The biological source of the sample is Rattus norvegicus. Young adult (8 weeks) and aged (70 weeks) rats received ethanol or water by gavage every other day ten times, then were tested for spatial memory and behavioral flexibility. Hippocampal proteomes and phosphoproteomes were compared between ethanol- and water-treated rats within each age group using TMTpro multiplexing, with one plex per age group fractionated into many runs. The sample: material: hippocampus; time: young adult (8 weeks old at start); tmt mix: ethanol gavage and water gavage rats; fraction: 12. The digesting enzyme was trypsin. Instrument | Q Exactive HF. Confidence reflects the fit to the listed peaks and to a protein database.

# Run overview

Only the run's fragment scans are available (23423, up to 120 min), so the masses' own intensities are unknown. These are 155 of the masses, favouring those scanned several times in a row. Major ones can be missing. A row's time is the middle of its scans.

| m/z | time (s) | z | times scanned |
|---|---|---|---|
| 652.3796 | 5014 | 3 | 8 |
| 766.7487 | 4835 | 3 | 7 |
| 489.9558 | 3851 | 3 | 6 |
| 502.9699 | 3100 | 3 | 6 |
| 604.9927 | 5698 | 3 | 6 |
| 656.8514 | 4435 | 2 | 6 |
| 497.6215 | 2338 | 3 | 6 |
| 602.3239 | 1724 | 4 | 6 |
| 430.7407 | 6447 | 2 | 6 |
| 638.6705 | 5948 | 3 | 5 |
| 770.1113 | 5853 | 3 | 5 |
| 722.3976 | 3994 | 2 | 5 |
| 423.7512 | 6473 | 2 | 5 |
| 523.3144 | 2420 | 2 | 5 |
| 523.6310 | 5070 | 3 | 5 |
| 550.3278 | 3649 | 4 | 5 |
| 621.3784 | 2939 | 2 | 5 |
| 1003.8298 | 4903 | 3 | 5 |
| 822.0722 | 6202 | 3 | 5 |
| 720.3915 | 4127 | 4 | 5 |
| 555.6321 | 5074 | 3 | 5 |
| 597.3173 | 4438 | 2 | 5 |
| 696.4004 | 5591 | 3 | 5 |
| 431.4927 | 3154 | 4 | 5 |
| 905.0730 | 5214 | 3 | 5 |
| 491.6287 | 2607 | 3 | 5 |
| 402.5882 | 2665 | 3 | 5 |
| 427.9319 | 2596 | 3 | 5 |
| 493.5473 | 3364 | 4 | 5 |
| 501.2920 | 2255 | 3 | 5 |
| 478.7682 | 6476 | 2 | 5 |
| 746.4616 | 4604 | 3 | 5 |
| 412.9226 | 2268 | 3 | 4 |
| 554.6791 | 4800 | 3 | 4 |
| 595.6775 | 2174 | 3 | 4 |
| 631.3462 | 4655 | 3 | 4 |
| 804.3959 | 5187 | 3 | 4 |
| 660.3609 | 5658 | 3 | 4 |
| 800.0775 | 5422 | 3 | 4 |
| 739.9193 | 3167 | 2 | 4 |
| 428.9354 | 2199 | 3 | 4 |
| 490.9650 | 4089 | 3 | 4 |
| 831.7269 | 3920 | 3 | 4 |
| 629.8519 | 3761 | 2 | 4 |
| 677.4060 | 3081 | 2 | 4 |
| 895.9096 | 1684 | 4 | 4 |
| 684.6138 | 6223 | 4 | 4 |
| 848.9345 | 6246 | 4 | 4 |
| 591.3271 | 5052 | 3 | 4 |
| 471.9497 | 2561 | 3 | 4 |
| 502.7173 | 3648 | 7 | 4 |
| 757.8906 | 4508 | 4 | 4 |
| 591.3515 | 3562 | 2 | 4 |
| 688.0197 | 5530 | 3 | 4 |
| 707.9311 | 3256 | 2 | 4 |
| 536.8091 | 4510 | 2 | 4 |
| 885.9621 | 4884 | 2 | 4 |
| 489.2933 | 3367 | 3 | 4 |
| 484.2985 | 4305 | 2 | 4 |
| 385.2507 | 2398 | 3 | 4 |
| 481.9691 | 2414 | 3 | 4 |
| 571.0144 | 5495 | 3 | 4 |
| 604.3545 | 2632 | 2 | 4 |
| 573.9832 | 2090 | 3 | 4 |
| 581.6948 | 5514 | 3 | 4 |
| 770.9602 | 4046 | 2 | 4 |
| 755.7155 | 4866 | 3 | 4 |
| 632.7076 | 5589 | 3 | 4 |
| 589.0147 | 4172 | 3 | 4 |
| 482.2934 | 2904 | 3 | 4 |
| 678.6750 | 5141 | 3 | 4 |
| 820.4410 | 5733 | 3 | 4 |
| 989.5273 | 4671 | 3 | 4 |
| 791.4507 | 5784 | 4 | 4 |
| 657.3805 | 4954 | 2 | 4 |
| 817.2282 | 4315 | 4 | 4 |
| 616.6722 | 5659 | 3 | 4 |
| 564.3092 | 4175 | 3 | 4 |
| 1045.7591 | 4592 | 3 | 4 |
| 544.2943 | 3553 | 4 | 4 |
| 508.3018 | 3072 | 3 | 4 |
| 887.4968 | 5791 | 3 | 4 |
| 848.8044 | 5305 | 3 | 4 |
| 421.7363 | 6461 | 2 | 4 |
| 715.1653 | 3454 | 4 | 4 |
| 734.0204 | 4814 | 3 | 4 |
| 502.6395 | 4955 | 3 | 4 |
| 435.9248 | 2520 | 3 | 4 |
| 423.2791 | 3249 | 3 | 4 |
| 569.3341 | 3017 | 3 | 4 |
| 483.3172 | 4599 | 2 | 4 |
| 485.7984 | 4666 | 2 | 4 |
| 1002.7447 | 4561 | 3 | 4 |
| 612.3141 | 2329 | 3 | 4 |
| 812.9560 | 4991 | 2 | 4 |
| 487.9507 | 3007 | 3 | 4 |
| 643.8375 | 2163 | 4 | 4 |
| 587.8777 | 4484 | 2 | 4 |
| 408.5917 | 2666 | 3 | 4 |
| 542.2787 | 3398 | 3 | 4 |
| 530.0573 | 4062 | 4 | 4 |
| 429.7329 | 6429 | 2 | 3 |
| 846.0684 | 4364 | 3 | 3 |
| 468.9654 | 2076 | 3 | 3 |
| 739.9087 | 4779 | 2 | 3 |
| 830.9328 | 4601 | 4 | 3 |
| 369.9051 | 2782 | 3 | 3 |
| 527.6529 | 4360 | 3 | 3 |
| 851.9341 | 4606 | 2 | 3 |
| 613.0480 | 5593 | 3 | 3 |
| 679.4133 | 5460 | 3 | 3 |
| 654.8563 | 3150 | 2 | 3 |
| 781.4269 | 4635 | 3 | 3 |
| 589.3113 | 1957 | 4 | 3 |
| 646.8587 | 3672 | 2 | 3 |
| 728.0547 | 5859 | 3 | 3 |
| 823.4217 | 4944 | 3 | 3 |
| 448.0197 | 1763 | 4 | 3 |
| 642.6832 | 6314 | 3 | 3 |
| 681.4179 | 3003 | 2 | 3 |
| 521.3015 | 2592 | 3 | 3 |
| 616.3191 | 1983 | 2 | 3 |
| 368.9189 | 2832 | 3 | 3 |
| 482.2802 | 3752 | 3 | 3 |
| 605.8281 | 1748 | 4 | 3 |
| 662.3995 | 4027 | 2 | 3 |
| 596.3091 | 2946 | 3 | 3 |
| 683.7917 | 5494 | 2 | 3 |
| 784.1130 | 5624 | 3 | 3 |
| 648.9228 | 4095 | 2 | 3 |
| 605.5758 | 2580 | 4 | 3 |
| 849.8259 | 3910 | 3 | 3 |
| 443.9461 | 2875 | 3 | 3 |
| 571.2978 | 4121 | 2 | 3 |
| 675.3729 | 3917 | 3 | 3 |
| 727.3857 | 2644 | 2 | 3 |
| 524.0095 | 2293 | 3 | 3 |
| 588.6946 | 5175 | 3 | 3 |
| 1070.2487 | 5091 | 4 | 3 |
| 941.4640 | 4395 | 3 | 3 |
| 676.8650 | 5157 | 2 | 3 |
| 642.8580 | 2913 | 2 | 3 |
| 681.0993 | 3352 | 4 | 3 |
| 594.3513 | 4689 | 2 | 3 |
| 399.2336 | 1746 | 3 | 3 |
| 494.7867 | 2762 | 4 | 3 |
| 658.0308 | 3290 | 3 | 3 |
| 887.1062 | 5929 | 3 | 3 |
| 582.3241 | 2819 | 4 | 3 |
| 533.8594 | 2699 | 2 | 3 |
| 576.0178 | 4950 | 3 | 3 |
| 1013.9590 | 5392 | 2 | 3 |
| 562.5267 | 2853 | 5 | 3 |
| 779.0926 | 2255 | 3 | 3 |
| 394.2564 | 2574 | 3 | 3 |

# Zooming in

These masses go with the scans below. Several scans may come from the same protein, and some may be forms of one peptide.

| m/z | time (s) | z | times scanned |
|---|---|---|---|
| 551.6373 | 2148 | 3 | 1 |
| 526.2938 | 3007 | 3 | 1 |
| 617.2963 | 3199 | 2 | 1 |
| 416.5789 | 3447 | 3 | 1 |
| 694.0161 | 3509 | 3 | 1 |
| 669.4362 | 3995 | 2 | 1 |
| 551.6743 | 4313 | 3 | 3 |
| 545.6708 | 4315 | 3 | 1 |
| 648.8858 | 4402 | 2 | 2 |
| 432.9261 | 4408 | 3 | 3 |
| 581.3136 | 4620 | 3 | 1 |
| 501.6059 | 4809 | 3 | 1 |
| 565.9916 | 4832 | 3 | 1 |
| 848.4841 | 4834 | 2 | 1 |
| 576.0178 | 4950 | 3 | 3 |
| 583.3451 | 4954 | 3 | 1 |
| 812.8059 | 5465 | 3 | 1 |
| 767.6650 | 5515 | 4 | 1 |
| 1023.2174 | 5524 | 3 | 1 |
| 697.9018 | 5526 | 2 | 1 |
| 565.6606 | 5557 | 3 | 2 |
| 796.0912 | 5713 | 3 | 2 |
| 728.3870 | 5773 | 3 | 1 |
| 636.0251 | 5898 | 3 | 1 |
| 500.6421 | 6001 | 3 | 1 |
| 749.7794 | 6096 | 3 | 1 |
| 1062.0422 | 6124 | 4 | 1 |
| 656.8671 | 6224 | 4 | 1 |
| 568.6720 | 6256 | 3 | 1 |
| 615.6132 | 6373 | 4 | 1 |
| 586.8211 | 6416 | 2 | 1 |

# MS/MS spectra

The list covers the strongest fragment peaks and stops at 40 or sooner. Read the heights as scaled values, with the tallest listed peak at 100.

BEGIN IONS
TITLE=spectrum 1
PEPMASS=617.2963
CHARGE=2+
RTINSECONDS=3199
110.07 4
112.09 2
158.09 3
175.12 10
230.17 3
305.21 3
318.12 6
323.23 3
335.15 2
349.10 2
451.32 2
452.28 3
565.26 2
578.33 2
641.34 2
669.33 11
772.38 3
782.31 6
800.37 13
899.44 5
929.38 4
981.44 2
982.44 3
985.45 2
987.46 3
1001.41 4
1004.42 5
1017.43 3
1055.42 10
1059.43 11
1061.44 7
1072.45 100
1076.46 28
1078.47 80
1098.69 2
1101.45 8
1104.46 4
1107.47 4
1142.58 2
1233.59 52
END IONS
Peak assignments:
mz,ion
112.09,imm. R-NH3
158.09,y1-NH3
175.12,y1
305.21,intact tag
318.12,y2-NH3
335.15,y2
452.28,b1
565.26,y4
641.34,a3
669.33,b3
772.38,a4
782.31,y6
800.37,b4
899.44,b5
1233.59,p
Proposed sequence: [+304.2071]-FGC[+57.0215]MVC[+57.0215]R
Assignment confidence: high, 90%
Other possibilities: nothing close

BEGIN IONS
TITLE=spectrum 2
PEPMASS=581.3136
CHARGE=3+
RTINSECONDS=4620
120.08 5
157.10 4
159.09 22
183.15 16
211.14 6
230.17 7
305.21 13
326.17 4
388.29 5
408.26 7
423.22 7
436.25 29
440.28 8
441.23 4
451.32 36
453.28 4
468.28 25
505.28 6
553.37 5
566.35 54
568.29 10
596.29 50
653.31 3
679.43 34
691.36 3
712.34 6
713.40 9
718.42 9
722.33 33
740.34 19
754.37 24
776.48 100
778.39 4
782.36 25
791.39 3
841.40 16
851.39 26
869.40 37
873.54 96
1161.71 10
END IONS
Peak assignments:
mz,ion
159.09,imm. W
183.15,PL-CO internal
211.14,PL internal
305.21,intact tag
326.17,PLD internal
408.26,a1
423.22,PPLD internal
436.25,b1
451.32,y1
566.35,y2
568.29,a2
596.29,b2
679.43,y3
754.37,a3
776.48,y4
782.36,b3
841.40,a4
851.39,b4-H2O
869.40,b4
873.54,y5
Proposed sequence: [+304.2071]-MC[+57.0215]WSPPLDK[+304.2071]
Assignment confidence: very high, 99%
Other possibilities: nothing close

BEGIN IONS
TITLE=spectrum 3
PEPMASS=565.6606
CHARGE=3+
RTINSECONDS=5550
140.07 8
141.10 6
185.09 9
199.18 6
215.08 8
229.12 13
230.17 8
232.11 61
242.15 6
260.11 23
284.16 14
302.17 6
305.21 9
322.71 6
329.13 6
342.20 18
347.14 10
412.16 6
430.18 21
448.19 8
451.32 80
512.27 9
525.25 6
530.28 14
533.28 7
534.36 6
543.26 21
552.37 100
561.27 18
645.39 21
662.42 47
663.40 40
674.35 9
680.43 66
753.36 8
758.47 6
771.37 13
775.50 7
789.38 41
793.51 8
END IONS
Peak assignments:
mz,ion
229.12,LD internal
232.11,a2
242.15,IQ internal
260.11,b2
284.16,STL-H2O internal
302.17,STL internal
305.21,intact tag
329.13,b3-H2O
342.20,LLD internal
347.14,b3
430.18,b4-H2O
448.19,b4
451.32,y1
533.28,a5
534.36,y2-H2O
543.26,b5-H2O
552.37,y2
561.27,b5
662.42,y3-H2O
663.40,y3-NH3
674.35,b6
680.43,y3
771.37,b7-H2O
775.50,y4-H2O
789.38,b7
793.51,y4
Proposed sequence: C[+57.0215]VSTLLDLIQTK[+304.2071]
Assignment confidence: very high, 99%
Other possibilities: nothing close

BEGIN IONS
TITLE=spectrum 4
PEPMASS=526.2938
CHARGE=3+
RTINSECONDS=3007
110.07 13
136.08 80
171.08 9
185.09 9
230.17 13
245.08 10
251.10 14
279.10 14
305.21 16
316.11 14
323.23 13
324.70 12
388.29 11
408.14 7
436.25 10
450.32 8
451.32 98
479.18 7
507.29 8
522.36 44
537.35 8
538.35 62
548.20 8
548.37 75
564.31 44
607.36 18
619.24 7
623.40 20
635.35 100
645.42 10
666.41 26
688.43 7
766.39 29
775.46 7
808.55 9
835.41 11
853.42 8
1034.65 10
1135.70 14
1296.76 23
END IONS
Peak assignments:
mz,ion
305.21,intact tag
436.25,b1
451.32,y1
507.29,b2
522.36,y2
564.31,b3
607.36,a4
623.40,y3
635.35,b4
766.39,b5
835.41,b6-H2O
853.42,b6
Proposed sequence: [+304.2071]-MAGAMSTTAK[+304.2071]
Assignment confidence: very high, 99%
Other possibilities: nothing close

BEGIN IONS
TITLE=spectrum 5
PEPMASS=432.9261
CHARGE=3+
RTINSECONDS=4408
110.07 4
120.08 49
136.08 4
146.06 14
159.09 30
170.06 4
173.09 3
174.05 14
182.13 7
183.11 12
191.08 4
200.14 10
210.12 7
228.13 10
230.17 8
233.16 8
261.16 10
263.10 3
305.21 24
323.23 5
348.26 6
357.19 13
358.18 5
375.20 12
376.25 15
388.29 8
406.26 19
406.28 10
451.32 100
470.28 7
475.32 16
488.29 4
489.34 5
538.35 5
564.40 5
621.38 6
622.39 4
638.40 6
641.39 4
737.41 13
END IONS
Peak assignments:
mz,ion
120.08,imm. F
159.09,imm. W
173.09,AT internal
200.14,a2
210.12,b2-H2O
228.13,b2
233.16,FL-CO internal
261.16,FL internal
305.21,intact tag
357.19,b3-H2O
358.18,b3-NH3
375.20,b3
451.32,y1
470.28,b4-H2O
488.29,b4
Proposed sequence: QVFLATWK[+304.2071]
Assignment confidence: very high, 98%
Other possibilities: nothing close

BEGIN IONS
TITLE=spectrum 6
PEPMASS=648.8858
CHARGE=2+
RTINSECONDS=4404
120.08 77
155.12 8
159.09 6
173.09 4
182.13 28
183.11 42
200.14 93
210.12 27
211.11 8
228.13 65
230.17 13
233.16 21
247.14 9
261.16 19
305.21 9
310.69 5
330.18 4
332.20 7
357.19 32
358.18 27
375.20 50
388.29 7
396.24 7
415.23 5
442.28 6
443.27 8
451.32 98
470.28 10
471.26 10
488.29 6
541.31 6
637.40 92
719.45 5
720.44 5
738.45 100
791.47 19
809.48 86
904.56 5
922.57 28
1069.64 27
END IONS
The same neutral mass as scan 5, in a different charge state and at about the same time. Recurring here: that scan's b2, b3, b4 and y1.
Peak assignments:
mz,ion
120.08,imm. F
159.09,imm. W
173.09,AT internal
200.14,a2
210.12,b2-H2O
211.11,b2-NH3
228.13,b2
233.16,FL-CO internal
247.14,VF internal
261.16,FL internal
305.21,intact tag
332.20,FLA internal
357.19,b3-H2O
358.18,b3-NH3
375.20,b3
396.24,y4-H2O^2
451.32,y1
470.28,b4-H2O
471.26,b4-NH3
488.29,b4
541.31,b5-H2O
637.40,y2
720.44,y3-H2O
738.45,y3
791.47,y4-H2O
809.48,y4
904.56,y5-H2O
922.57,y5
1069.64,y6
Proposed sequence: QVFLATWK[+304.2071]
Assignment confidence: very high, 99%
Other possibilities: nothing close

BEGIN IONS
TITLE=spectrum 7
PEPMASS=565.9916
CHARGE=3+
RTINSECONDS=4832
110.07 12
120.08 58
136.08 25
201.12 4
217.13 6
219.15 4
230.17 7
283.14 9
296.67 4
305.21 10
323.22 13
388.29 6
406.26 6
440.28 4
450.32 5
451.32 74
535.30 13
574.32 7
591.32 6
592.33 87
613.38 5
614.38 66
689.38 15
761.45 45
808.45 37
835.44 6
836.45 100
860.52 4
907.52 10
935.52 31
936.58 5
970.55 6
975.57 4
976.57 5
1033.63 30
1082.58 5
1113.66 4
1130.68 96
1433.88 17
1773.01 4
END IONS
Peak assignments:
mz,ion
120.08,imm. F
136.08,imm. Y
305.21,intact tag
406.26,b1
451.32,y1
535.30,b2
574.32,b3-H2O
592.33,b3
614.38,y2
689.38,b4
761.45,y3
808.45,a5
836.45,b5
860.52,y4
907.52,a6
935.52,b6
1082.58,b7
Proposed sequence: [+304.2071]-TEGPFVFYK[+304.2071]
Assignment confidence: very high, 99%
Other possibilities: nothing close

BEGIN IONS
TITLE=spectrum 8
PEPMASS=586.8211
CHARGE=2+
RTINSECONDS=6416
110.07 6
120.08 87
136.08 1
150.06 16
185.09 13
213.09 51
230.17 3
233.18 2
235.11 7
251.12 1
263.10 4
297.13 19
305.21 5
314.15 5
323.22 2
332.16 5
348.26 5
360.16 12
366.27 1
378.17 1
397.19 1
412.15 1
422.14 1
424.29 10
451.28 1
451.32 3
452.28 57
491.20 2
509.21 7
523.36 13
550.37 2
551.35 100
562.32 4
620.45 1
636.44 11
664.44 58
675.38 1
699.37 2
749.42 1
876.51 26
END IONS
Peak assignments:
mz,ion
120.08,imm. F
150.06,y1
185.09,PD-CO internal
213.09,PD internal
235.11,DF-CO internal
263.10,DF internal
297.13,y2
305.21,intact tag
360.16,PDF internal
412.15,y3
424.29,a1
452.28,b1
491.20,y4-H2O
509.21,y4
523.36,a2
551.35,b2
636.44,a3
664.44,b3
876.51,b5
Proposed sequence: [+304.2071]-FVIPDFM
Assignment confidence: very high, 99%
Other possibilities: nothing close

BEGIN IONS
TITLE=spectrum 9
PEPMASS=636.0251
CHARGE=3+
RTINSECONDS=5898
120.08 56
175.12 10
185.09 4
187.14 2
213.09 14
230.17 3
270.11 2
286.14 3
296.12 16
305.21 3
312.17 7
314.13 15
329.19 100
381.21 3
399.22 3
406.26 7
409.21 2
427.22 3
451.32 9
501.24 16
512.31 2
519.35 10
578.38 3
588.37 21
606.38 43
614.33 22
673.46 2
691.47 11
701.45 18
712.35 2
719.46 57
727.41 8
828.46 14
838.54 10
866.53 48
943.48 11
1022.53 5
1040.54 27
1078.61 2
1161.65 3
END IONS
Peak assignments:
mz,ion
120.08,imm. F
175.12,y1
185.09,PD-CO internal
213.09,PD internal
270.11,GDP internal
286.14,LGD internal
296.12,PDT-H2O internal
305.21,intact tag
312.17,y3-NH3
314.13,PDT internal
329.19,y3
399.22,LLGD internal
406.26,b1
427.22,PDTL internal
501.24,y5
519.35,b2
578.38,a3
588.37,b3-H2O
606.38,b3
614.33,y6
691.47,a4
701.45,b4-H2O
719.46,b4
727.41,y7
828.46,y8
838.54,a5
866.53,b5
943.48,y9
1022.53,y10-H2O
1040.54,y10
1078.61,b7
1161.65,b8-H2O
Proposed sequence: [+304.2071]-TLSLFPDTLLGDPGR
Assignment confidence: very high, 99%
Other possibilities: nothing close

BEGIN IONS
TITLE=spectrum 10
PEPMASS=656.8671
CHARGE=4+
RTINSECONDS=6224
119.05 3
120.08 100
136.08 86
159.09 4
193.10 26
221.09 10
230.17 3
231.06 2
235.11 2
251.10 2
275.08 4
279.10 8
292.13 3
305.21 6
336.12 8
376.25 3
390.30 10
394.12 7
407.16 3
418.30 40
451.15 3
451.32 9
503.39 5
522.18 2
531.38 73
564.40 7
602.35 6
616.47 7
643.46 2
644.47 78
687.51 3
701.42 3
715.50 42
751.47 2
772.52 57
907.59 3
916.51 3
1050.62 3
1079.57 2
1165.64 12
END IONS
Peak assignments:
mz,ion
136.08,imm. Y
305.21,intact tag
376.25,b1
451.32,y1
564.40,y2
602.35,b3
701.42,b4
916.51,b6
1079.57,b7
Proposed sequence: [+304.2071]-APEVSQYIYQVYDSILK[+304.2071]
Assignment confidence: high, 90%
Other possibilities: nothing close

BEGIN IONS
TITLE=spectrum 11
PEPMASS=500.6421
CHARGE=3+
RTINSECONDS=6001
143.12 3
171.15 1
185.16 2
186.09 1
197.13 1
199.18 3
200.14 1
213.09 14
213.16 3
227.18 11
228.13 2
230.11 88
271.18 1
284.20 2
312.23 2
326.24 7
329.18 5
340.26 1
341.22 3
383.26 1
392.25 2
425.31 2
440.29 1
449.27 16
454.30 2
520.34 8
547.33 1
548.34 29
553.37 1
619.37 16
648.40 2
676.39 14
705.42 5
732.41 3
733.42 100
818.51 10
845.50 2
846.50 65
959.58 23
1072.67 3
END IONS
Peak assignments:
mz,ion
185.16,LV-CO internal
186.09,AGG internal
197.13,VP internal
199.18,IL-CO internal
213.09,y2-NH3
213.16,LV internal
227.18,IL internal
228.13,GVA internal
230.11,y2
284.20,GIL internal
326.24,LLV internal
329.18,y3
340.26,ILL internal
341.22,GGIL internal
392.25,b1
425.31,LLVV internal
449.27,b2
520.34,a3
548.34,b3
619.37,b4
648.40,a5
676.39,b5
705.42,a6
733.42,b6
818.51,a7
846.50,b7
959.58,b8
1072.67,b9
Proposed sequence: [+304.2071]-SGVAGGILLVVPN
Assignment confidence: very high, 99%
Other possibilities: nothing close

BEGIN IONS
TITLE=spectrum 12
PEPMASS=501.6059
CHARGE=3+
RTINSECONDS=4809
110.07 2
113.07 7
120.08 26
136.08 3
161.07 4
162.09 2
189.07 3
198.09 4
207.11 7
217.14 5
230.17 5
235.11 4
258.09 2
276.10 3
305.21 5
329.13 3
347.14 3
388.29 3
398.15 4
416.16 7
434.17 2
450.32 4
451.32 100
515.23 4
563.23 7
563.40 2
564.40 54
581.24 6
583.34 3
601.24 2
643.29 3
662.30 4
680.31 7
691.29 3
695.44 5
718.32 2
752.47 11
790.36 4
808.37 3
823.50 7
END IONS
Peak assignments:
mz,ion
120.08,imm. F
161.07,MG-CO internal
189.07,MG internal
207.11,a2
235.11,b2
258.09,SMG-H2O internal
276.10,SMG internal
305.21,intact tag
347.14,MGSA internal
451.32,y1
563.23,b6-H2O
564.40,y2
581.24,b6
662.30,b7-H2O
680.31,b7
695.44,y3
752.47,y4
790.36,b9-H2O
808.37,b9
823.50,y5
Proposed sequence: FSMGSAVAGMLK[+304.2071]
Assignment confidence: very high, 99%
Other possibilities: nothing close

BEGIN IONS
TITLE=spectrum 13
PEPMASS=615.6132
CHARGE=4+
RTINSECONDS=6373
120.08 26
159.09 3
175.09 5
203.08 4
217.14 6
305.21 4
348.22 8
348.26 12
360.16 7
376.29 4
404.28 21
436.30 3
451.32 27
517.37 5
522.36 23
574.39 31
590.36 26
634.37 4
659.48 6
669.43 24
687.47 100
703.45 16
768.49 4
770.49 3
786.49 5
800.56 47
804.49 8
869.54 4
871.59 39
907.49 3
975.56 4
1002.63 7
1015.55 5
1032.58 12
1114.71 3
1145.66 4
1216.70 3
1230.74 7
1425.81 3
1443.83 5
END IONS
Peak assignments:
mz,ion
120.08,imm. F
159.09,imm. W
305.21,intact tag
376.29,a1
404.28,b1
451.32,y1
522.36,y2
590.36,b2
669.43,y3
703.45,b3
768.49,y4
786.49,b4-H2O
804.49,b4
869.54,y5
975.56,b6
1015.55,b7-NH3
1032.58,b7
1145.66,b8
1216.70,b9
1425.81,b11-H2O
1443.83,b11
Proposed sequence: [+304.2071]-VWITNGGLANIFTVFAK[+304.2071]
Assignment confidence: very high, 99%
Other possibilities: nothing close

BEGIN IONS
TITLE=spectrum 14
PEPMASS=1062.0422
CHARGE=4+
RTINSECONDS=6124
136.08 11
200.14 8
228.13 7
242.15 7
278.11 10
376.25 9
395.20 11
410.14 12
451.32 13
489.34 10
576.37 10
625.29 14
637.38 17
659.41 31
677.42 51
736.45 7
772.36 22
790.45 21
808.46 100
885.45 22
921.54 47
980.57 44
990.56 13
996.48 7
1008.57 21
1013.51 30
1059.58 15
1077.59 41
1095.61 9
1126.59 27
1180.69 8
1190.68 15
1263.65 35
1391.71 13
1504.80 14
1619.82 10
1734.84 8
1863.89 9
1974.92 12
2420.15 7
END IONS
Peak assignments:
mz,ion
136.08,imm. Y
200.14,QV-CO internal
228.13,QV internal
242.15,IQ internal
278.11,YN internal
376.25,b1
395.20,y3
489.34,b2
576.37,b3
625.29,y5
659.41,b4-H2O
677.42,b4
772.36,y6
790.45,b5-H2O
808.46,b5
885.45,y7
921.54,b6
980.57,a7
990.56,b7-H2O
996.48,y16^2
1008.57,b7
1013.51,y8
1077.59,b8-H2O
1095.61,b8
1126.59,y9
1190.68,b9-H2O
1263.65,y10
1391.71,y11
1504.80,y12
1619.82,y13
1734.84,y14
1863.89,y15
1974.92,y16-NH3
2420.15,y20
Proposed sequence: [+304.2071]-ALSTMISSIQVYNLSQNVQEDDLQHLQLFTEYGR
Assignment confidence: very high, 99%
Other possibilities: nothing close

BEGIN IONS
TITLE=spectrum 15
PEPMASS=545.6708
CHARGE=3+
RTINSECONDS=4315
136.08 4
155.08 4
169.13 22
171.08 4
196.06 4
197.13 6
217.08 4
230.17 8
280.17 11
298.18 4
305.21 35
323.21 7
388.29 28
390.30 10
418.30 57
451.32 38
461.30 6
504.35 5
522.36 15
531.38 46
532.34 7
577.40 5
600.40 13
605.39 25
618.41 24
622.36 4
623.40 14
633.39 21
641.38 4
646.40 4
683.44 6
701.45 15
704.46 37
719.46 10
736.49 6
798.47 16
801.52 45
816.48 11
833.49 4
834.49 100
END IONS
Peak assignments:
mz,ion
155.08,T[-18.0106]A internal
169.13,PV-CO internal
197.13,PV internal
217.08,TD internal
280.17,PVT[-18.0106] internal
305.21,intact tag
390.30,a1
418.30,b1
451.32,y1
504.35,y2-H2O
522.36,y2
531.38,b2
600.40,b3-H2O
605.39,y3
618.41,b3
701.45,b4-H2O
704.46,y4
719.46,b4
801.52,y5
816.48,b5-H2O
834.49,b5
Proposed sequence: [+304.2071]-LLSTDPVT[-18.0106]AK[+304.2071]
Assignment confidence: high, 85%
Other possibilities: nothing close

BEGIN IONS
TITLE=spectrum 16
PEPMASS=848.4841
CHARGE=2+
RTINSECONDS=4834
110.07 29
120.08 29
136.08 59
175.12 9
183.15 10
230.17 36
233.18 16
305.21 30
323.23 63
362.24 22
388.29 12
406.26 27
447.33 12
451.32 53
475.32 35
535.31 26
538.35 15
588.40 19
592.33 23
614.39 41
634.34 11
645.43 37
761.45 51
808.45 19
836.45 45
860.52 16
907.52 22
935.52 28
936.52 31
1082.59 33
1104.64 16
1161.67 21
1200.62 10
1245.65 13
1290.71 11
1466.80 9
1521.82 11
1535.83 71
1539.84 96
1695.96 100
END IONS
The same neutral mass as scan 7, in a different charge state and at about the same time. Recurring here: that scan's b3, b5, b6, b7, y1, y2, y3 and y4.
Peak assignments:
mz,ion
120.08,imm. F
136.08,imm. Y
305.21,intact tag
406.26,b1
451.32,y1
535.31,b2
592.33,b3
614.39,y2
761.45,y3
836.45,b5
860.52,y4
907.52,a6
935.52,b6
936.52,b6 M+1
1082.59,b7
1104.64,y6
1161.67,y7
1245.65,b8
1290.71,y8
1695.96,p
Proposed sequence: [+304.2071]-TEGPFVFYK[+304.2071]
Assignment confidence: very high, 99%
Other possibilities: nothing close

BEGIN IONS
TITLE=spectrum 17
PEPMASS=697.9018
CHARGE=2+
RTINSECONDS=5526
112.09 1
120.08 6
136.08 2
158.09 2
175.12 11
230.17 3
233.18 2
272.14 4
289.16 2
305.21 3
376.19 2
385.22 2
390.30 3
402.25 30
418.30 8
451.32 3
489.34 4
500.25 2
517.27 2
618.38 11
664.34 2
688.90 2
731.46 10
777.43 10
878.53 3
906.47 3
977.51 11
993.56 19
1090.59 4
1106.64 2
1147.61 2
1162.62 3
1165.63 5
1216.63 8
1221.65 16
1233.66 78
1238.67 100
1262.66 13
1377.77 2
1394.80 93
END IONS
Peak assignments:
mz,ion
112.09,imm. R-NH3
120.08,imm. F
158.09,y1-NH3
175.12,y1
272.14,y2-NH3
289.16,y2
305.21,intact tag
376.19,LFD internal
385.22,y3-NH3
390.30,a1
402.25,y3
418.30,b1
489.34,b2
500.25,y4-NH3
517.27,y4
618.38,b3
664.34,y5
688.90,p-H2O^2
731.46,b4
777.43,y6
878.53,b5
906.47,y7
977.51,y8
993.56,b6
1106.64,b7
1394.80,p
Proposed sequence: [+304.2071]-LAELFDLNR
Assignment confidence: very high, 99%
Other possibilities: nothing close

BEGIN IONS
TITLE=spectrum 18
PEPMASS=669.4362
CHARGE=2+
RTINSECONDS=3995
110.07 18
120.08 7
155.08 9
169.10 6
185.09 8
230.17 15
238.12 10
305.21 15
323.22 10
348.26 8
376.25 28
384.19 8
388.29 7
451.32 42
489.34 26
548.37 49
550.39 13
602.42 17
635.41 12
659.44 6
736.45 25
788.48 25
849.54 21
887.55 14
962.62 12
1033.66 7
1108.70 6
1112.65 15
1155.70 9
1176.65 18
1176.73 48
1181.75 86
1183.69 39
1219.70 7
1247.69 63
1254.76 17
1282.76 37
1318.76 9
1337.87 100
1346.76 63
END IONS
Peak assignments:
mz,ion
305.21,intact tag
348.26,a1
376.25,b1
451.32,y1
489.34,b2
550.39,y2
602.42,b3
659.44,b4
736.45,y4
788.48,b5
849.54,y5
887.55,b6
962.62,y6
1337.87,p
Proposed sequence: [+304.2071]-AILGEVK[+304.2071]
Assignment confidence: very high, 99%
Other possibilities: nothing close

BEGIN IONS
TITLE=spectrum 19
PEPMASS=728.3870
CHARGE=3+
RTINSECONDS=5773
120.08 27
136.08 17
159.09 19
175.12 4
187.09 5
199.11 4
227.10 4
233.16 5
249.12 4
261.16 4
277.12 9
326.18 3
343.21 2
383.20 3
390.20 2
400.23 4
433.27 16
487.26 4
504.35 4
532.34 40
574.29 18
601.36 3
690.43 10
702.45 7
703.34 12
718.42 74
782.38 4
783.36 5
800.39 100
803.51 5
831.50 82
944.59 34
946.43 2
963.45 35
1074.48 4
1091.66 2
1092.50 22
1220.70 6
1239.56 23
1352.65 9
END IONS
Peak assignments:
mz,ion
120.08,imm. F
136.08,imm. Y
159.09,imm. W
175.12,y1
199.11,PE-CO internal
227.10,PE internal
233.16,LF-CO internal
249.12,FE-CO internal
261.16,LF internal
277.12,FE internal
326.18,y3-NH3
343.21,y3
383.20,y4-NH3
390.20,LFE internal
400.23,y4
433.27,b1
487.26,y5
504.35,a2
532.34,b2
574.29,y6
690.43,a3
703.34,y7
718.42,b3
782.38,y8-H2O
783.36,y8-NH3
800.39,y8
803.51,a4
831.50,b4
944.59,b5
946.43,y9-NH3
963.45,y9
1074.48,y10-H2O
1091.66,b6
1092.50,y10
1220.70,b7
1239.56,y11
1352.65,y12
Proposed sequence: [+304.2071]-QVWLLFEYPESSGPAR
Assignment confidence: very high, 99%
Other possibilities: nothing close

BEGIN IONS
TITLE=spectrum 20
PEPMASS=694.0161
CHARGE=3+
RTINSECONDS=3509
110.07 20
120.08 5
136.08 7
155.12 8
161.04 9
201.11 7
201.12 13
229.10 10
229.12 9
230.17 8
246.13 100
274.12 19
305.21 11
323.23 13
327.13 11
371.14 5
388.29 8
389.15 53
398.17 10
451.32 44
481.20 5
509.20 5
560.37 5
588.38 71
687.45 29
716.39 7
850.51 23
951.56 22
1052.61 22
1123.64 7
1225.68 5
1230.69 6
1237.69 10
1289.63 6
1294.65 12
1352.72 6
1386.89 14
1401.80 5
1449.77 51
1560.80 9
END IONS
Peak assignments:
mz,ion
110.07,imm. H
136.08,imm. Y
201.12,ID-CO internal
229.12,ID internal
246.13,a2
274.12,b2
305.21,intact tag
327.13,PDN internal
371.14,b3-H2O
389.15,b3
398.17,PDNA internal
451.32,y1
588.38,y2
687.45,y3
716.39,y10-H2O^2
850.51,y4
951.56,y5
1052.61,y6
1123.64,y7
1237.69,y8
1352.72,y9
1449.77,y10
1560.80,y11-H2O
Proposed sequence: C[+57.0215]IDLEPDNATTYVHK[+304.2071]
Assignment confidence: very high, 99%
Other possibilities: nothing close

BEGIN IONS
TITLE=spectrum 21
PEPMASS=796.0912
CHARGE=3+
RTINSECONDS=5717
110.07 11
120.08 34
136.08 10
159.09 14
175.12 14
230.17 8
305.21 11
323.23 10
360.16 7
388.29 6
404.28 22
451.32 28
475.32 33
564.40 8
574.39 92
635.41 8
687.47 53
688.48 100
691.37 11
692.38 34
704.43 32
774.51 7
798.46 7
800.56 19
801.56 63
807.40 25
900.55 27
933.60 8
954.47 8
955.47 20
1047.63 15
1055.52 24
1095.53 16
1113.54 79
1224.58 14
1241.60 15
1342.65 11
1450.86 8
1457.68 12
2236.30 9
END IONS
Peak assignments:
mz,ion
120.08,imm. F
175.12,y1
305.21,intact tag
360.16,LMD internal
404.28,b1
475.32,b2
574.39,b3
687.47,b4
691.37,y6
800.56,b5
Proposed sequence: [+304.2071]-VAVLLMDTQGTFDSQSTLR
Assignment confidence: high, 90%
Other possibilities: nothing close

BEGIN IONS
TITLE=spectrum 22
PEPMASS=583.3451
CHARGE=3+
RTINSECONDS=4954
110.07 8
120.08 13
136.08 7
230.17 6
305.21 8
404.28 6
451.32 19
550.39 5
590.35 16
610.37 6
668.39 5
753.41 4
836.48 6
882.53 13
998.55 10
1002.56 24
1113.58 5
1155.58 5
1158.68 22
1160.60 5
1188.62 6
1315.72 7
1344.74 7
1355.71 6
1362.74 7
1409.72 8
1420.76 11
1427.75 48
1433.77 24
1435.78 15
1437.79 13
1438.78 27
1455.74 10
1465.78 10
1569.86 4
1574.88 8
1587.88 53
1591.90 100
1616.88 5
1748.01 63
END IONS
Peak assignments: -
Proposed sequence: unassigned

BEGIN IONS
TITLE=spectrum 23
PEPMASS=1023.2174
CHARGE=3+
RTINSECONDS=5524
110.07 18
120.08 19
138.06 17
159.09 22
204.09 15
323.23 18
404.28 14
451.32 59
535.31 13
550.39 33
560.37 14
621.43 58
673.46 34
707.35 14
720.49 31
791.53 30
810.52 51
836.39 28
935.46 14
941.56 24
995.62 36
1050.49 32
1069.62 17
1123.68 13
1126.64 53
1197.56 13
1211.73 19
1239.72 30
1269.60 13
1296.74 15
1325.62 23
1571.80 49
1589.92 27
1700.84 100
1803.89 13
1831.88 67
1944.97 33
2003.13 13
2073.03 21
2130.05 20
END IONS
Peak assignments:
mz,ion
110.07,imm. H
120.08,imm. F
404.28,b1
451.32,y1
535.31,b7^2
550.39,y2
560.37,b3
621.43,y3
673.46,b4
720.49,y4
791.53,y5
810.52,b5
941.56,b6
995.62,y7
1069.62,b7
1123.68,y8
1126.64,b8
1211.73,a9
1239.72,b9
1296.74,b10
1571.80,b12
1700.84,b13
1803.89,a14
1831.88,b14
1944.97,b15
2073.03,b16
2130.05,b17
Proposed sequence: [+304.2071]-VVGIHMQGIGC[+57.0215]DEMLQGFAVAVK[+304.2071]
Assignment confidence: very high, 99%
Other possibilities: nothing close

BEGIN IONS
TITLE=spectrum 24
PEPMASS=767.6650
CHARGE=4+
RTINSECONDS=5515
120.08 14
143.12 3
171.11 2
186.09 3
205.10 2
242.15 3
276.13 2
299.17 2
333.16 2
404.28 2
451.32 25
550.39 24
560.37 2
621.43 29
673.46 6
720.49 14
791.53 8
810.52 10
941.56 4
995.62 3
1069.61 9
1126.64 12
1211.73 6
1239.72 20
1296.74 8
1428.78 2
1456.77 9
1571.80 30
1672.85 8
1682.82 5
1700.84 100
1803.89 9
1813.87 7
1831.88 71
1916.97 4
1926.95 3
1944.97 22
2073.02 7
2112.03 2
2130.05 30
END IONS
The same neutral mass as scan 23, in a different charge state and at about the same time. Recurring here: that scan's b16, b17, y1, y2, y3, y4, y5 and y7.
Peak assignments:
mz,ion
120.08,imm. F
143.12,GI-CO internal
171.11,GI internal
186.09,QG internal
205.10,GF internal
242.15,LQ internal
276.13,GFA internal
299.17,QGI internal
333.16,QGF internal
404.28,b1
451.32,y1
550.39,y2
560.37,b3
621.43,y3
673.46,b4
720.49,y4
791.53,y5
810.52,b5
941.56,b6
995.62,y7
1069.61,b7
1126.64,b8
1211.73,a9
1239.72,b9
1296.74,b10
1428.78,a11
1456.77,b11
1571.80,b12
1672.85,a13
1682.82,b13-H2O
1700.84,b13
1803.89,a14
1813.87,b14-H2O
1831.88,b14
1916.97,a15
1926.95,b15-H2O
1944.97,b15
2073.02,b16
2112.03,b17-H2O
2130.05,b17
Proposed sequence: [+304.2071]-VVGIHMQGIGC[+57.0215]DEMLQGFAVAVK[+304.2071]
Assignment confidence: very high, 99%
Other possibilities: nothing close

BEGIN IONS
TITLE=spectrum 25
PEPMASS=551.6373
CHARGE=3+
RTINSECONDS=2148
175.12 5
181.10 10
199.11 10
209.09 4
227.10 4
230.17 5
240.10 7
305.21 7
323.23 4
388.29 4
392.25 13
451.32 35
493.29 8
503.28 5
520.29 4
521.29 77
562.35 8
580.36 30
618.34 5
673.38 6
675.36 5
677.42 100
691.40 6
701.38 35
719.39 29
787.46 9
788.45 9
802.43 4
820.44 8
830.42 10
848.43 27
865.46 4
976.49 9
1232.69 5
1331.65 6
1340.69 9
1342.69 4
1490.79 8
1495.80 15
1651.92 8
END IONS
Peak assignments:
mz,ion
181.10,PT-H2O internal
199.11,PT internal
209.09,EP-H2O internal
227.10,EP internal
305.21,intact tag
392.25,b1
451.32,y1
493.29,a2
503.28,b2-H2O
521.29,b2
562.35,y2-H2O
580.36,y2
618.34,b3
677.42,y3
691.40,a4
701.38,b4-H2O
719.39,b4
787.46,y4-H2O
788.45,y4-NH3
820.44,a5
830.42,b5-H2O
848.43,b5
976.49,b6
Proposed sequence: [+304.2071]-SEPTEQPEK[+304.2071]
Assignment confidence: very high, 99%
Other possibilities: nothing close

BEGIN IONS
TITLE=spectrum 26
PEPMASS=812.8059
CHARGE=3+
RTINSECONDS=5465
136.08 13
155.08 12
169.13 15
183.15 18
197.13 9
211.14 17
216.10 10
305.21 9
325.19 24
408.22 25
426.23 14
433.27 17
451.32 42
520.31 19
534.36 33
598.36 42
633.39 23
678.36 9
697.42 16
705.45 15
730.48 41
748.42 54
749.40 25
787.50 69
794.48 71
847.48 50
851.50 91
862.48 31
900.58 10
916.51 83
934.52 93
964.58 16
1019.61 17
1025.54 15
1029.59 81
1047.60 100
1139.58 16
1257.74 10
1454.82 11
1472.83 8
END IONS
Peak assignments:
mz,ion
155.08,GP internal
169.13,PV-CO internal
183.15,LP-CO internal
197.13,PV internal
211.14,LP internal
216.10,NT internal
305.21,intact tag
325.19,PLN internal
426.23,PLNT internal
433.27,b1
451.32,y1
520.31,b2
534.36,y2-CH4SO
598.36,y2
633.39,b3
697.42,y3
730.48,y4-CH4SO
748.42,b4
787.50,y5-CH4SO
794.48,y4
847.48,b5
851.50,y5
900.58,y6-CH4SO
916.51,b6-H2O
934.52,b6
964.58,y6
1019.61,a7
1029.59,b7-H2O
1047.60,b7
1257.74,b9
1454.82,b11-H2O
1472.83,b11
Proposed sequence: [+304.2071]-QSIDVSLPLNTLGPVM[+15.9949]K[+304.2071]
Assignment confidence: very high, 99%
Other possibilities: nothing close

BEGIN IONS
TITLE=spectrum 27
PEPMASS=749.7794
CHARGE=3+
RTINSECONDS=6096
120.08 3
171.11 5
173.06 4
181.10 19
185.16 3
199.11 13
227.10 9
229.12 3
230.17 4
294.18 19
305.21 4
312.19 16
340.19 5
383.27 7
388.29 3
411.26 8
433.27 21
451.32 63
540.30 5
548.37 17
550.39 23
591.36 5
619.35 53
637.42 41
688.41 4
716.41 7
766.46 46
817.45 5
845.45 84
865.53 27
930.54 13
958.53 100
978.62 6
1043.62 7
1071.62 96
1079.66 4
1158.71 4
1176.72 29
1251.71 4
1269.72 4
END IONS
Peak assignments:
mz,ion
171.11,PT-CO internal
181.10,PT-H2O internal
199.11,PT internal
227.10,PE internal
229.12,VE internal
294.18,IPT-H2O internal
305.21,intact tag
312.19,IPT internal
340.19,PEL internal
411.26,PTLV internal
433.27,b1
451.32,y1
540.30,PTLVE internal
550.39,y2
591.36,a2
619.35,b2
637.42,y3
688.41,a3
716.41,b3
766.46,y4
817.45,a4
845.45,b4
865.53,y5
930.54,a5
958.53,b5
978.62,y6
1043.62,a6
1071.62,b6
1079.66,y7
1158.71,y8-H2O
1176.72,y8
1251.71,b8-H2O
1269.72,b8
Proposed sequence: [+304.2071]-QWPELIPTLVESVK[+304.2071]
Assignment confidence: very high, 99%
Other possibilities: nothing close

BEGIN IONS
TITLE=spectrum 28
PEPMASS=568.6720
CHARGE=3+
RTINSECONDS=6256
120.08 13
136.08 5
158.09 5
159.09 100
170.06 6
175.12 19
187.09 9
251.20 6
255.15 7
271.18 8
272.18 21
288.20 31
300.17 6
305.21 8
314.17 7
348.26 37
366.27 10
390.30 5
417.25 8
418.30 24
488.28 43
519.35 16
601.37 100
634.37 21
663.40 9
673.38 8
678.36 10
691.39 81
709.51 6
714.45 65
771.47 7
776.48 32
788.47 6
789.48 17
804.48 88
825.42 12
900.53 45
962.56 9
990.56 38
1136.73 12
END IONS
Peak assignments:
mz,ion
158.09,y1-NH3
159.09,imm. W
175.12,y1
271.18,y2-NH3
272.18,IW-CO internal
288.20,y2
300.17,IW internal
305.21,intact tag
314.17,LAE internal
390.30,a1
417.25,y3
418.30,b1
488.28,y4
519.35,b2
601.37,y5
634.37,b3
663.40,a4
673.38,b4-H2O
691.39,b4
714.45,y6
776.48,a5
804.48,b5
900.53,y7
962.56,a6
990.56,b6
Proposed sequence: [+304.2071]-LTN[+0.9840]GIWILAELR
Assignment confidence: very high, 99%
Other possibilities: nothing close

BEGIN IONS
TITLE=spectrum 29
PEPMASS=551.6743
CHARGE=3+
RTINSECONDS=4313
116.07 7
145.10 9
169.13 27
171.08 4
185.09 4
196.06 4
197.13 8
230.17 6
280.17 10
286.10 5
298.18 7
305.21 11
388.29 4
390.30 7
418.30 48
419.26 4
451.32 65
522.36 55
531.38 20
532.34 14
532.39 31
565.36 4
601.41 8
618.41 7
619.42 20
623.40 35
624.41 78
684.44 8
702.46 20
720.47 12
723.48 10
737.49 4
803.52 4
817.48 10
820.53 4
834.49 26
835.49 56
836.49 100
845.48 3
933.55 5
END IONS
Compared with scan 15, the neutral mass is about 18.01 Da heavier. The peaks in common include that scan's b1, b2, b3, b5, y1 and y2. Moved by the same mass: scan 15's y3 to 623.40.
Peak assignments:
mz,ion
280.17,PVT-H2O internal
298.18,PVT internal
305.21,intact tag
390.30,a1
418.30,b1
451.32,y1
522.36,y2
531.38,b2
618.41,b3
623.40,y3
834.49,b5
Proposed sequence: [+304.2071]-LLSTDPVTAK[+304.2071]
Assignment confidence: very high, 98%
Other possibilities: nothing close

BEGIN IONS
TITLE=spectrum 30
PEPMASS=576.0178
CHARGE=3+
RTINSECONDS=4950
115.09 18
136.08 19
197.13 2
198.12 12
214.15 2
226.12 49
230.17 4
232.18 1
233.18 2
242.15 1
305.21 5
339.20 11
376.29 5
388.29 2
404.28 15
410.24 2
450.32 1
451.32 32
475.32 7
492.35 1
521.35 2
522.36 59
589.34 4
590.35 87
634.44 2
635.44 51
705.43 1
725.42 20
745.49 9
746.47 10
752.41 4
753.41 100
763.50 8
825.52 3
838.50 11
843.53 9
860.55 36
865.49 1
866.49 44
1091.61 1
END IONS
Peak assignments:
mz,ion
136.08,imm. Y
198.12,PQ-CO internal
214.15,QL-CO internal
226.12,PQ internal
242.15,QL internal
305.21,intact tag
339.20,IPQ internal
376.29,a1
404.28,b1
410.24,PQLA internal
451.32,y1
475.32,b2
522.36,y2
590.35,b3
635.44,y3
725.42,a4
745.49,y4-H2O
746.47,y4-NH3
753.41,b4
763.50,y4
838.50,a5
843.53,y5-NH3
860.55,y5
866.49,b5
1091.61,b7
Proposed sequence: [+304.2071]-VADYIPQLAK[+304.2071]
Assignment confidence: very high, 99%
Other possibilities: nothing close

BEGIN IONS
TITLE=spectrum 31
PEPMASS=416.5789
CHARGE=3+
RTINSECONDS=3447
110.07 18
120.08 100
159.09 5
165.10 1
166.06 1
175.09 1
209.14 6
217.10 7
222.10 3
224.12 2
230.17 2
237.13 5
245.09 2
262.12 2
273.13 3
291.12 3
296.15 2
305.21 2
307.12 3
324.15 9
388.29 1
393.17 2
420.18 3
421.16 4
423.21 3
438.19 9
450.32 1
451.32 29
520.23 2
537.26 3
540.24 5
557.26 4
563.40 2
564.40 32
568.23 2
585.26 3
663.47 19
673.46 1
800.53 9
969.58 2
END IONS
Peak assignments:
mz,ion
110.07,imm. H
120.08,imm. F
159.09,imm. W
209.14,HV-CO internal
237.13,HV internal
245.09,b2-NH3
262.12,b2
296.15,WH-CO internal
305.21,intact tag
324.15,WH internal
423.21,WHV internal
438.19,NWH internal
451.32,y1
537.26,NWHV internal
557.26,a4
564.40,y2
568.23,b4-NH3
585.26,b4
663.47,y3
800.53,y4
969.58,y5-NH3
Proposed sequence: FNWHVIK[+304.2071]
Assignment confidence: very high, 99%
Other possibilities: nothing close

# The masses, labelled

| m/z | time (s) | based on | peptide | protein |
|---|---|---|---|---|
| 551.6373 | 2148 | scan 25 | [+304.2071]-SEPTEQPEK[+304.2071] | Atl1 |
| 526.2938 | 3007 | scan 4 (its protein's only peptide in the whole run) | [+304.2071]-MAGAMSTTAK[+304.2071] | Chmp2b (rests on one peptide) |
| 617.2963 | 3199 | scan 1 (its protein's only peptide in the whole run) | [+304.2071]-FGC[+57.0215]MVC[+57.0215]R | Prxl2b (rests on one peptide) |
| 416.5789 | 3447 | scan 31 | FNWHVIK[+304.2071] | Gsr |
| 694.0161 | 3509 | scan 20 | C[+57.0215]IDLEPDNATTYVHK[+304.2071] | Tomm70 |
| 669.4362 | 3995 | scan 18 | [+304.2071]-AILGEVK[+304.2071] | Eef1g |
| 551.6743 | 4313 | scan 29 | [+304.2071]-LLSTDPVTAK[+304.2071] | Ap2b1 |
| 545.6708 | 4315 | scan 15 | [+304.2071]-LLSTDPVT[-18.0106]AK[+304.2071] | Ap2b1 |
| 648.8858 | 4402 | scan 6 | QVFLATWK[+304.2071] | Ap2b1 |
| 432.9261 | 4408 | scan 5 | QVFLATWK[+304.2071] | Ap2b1 |
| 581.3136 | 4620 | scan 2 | [+304.2071]-MC[+57.0215]WSPPLDK[+304.2071] | Gls |
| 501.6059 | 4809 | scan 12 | FSMGSAVAGMLK[+304.2071] | Acad9 |
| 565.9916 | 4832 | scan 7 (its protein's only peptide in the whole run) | [+304.2071]-TEGPFVFYK[+304.2071] | Slc25a19 (rests on one peptide) |
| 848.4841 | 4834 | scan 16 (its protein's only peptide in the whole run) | [+304.2071]-TEGPFVFYK[+304.2071] | Slc25a19 (rests on one peptide) |
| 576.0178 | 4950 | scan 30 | [+304.2071]-VADYIPQLAK[+304.2071] | Gls |
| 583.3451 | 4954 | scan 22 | unknown | - |
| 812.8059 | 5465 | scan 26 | [+304.2071]-QSIDVSLPLNTLGPVM[+15.9949]K[+304.2071] | Ap2b1 |
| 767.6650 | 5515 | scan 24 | [+304.2071]-VVGIHMQGIGC[+57.0215]DEMLQGFAVAVK[+304.2071] | Gsr |
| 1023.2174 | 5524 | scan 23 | [+304.2071]-VVGIHMQGIGC[+57.0215]DEMLQGFAVAVK[+304.2071] | Gsr |
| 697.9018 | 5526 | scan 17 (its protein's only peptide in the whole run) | [+304.2071]-LAELFDLNR | Klhl22 (rests on one peptide) |
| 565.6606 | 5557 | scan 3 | C[+57.0215]VSTLLDLIQTK[+304.2071] | Ap2b1 (or a close relative) |
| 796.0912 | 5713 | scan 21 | [+304.2071]-VAVLLMDTQGTFDSQSTLR | Atl1 |
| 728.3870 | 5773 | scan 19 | [+304.2071]-QVWLLFEYPESSGPAR | Kcna6 (or a close relative) |
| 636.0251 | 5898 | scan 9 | [+304.2071]-TLSLFPDTLLGDPGR | Kcna6 |
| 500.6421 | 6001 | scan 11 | [+304.2071]-SGVAGGILLVVPN | Gls |
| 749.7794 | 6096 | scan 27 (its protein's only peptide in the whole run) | [+304.2071]-QWPELIPTLVESVK[+304.2071] | Ipo11 (rests on one peptide) |
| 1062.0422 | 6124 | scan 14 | [+304.2071]-ALSTMISSIQVYNLSQNVQEDDLQHLQLFTEYGR | Atl1 |
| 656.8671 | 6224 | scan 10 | [+304.2071]-APEVSQYIYQVYDSILK[+304.2071] | Ap2b1 |
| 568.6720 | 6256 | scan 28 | [+304.2071]-LTN[+0.9840]GIWILAELR | Ap2b1 |
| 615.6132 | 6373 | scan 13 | [+304.2071]-VWITNGGLANIFTVFAK[+304.2071] | Acad9 |
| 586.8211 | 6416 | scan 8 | [+304.2071]-FVIPDFM | Gls |

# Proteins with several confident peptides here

- Scans 2, 8, 11 and 30: 4 peptides of Glutaminase kidney isoform, mitochondrial (Gls, P13264). These scans cover residues 224-230, 251-260, 487-499 and 504-512 of its 674 residues.
- Scans 3, 5, 6, 10, 15, 26, 28 and 29: 6 peptides of AP-2 complex subunit beta (Ap2b1, P62944). These scans cover residues 391-402, 529-538, 780-796, 835-842, 893-904 and 920-936 of its 937 residues. 1 of the peptides could also come from a close relative.
- Scans 9 and 19: 2 peptides of Potassium voltage-gated channel subfamily A member 6 (Kcna6, P17659). These scans cover residues 58-72 and 159-174 of its 530 residues. 1 of the peptides could also come from a close relative.
- Scans 12 and 13: 2 peptides of Complex I assembly factor ACAD9, mitochondrial (Acad9, B1WC61). These scans cover residues 216-232 and 309-320 of its 625 residues.
- Scans 14, 21 and 25: 3 peptides of Atlastin-1 (Atl1, Q6PST4). These scans cover residues 140-158, 165-198 and 547-555 of its 558 residues.
- Scans 23, 24 and 31: 2 peptides of Glutathione reductase (Gsr, A0A8I6A0A3). These scans cover residues 118-124 and 454-476 of its 502 residues.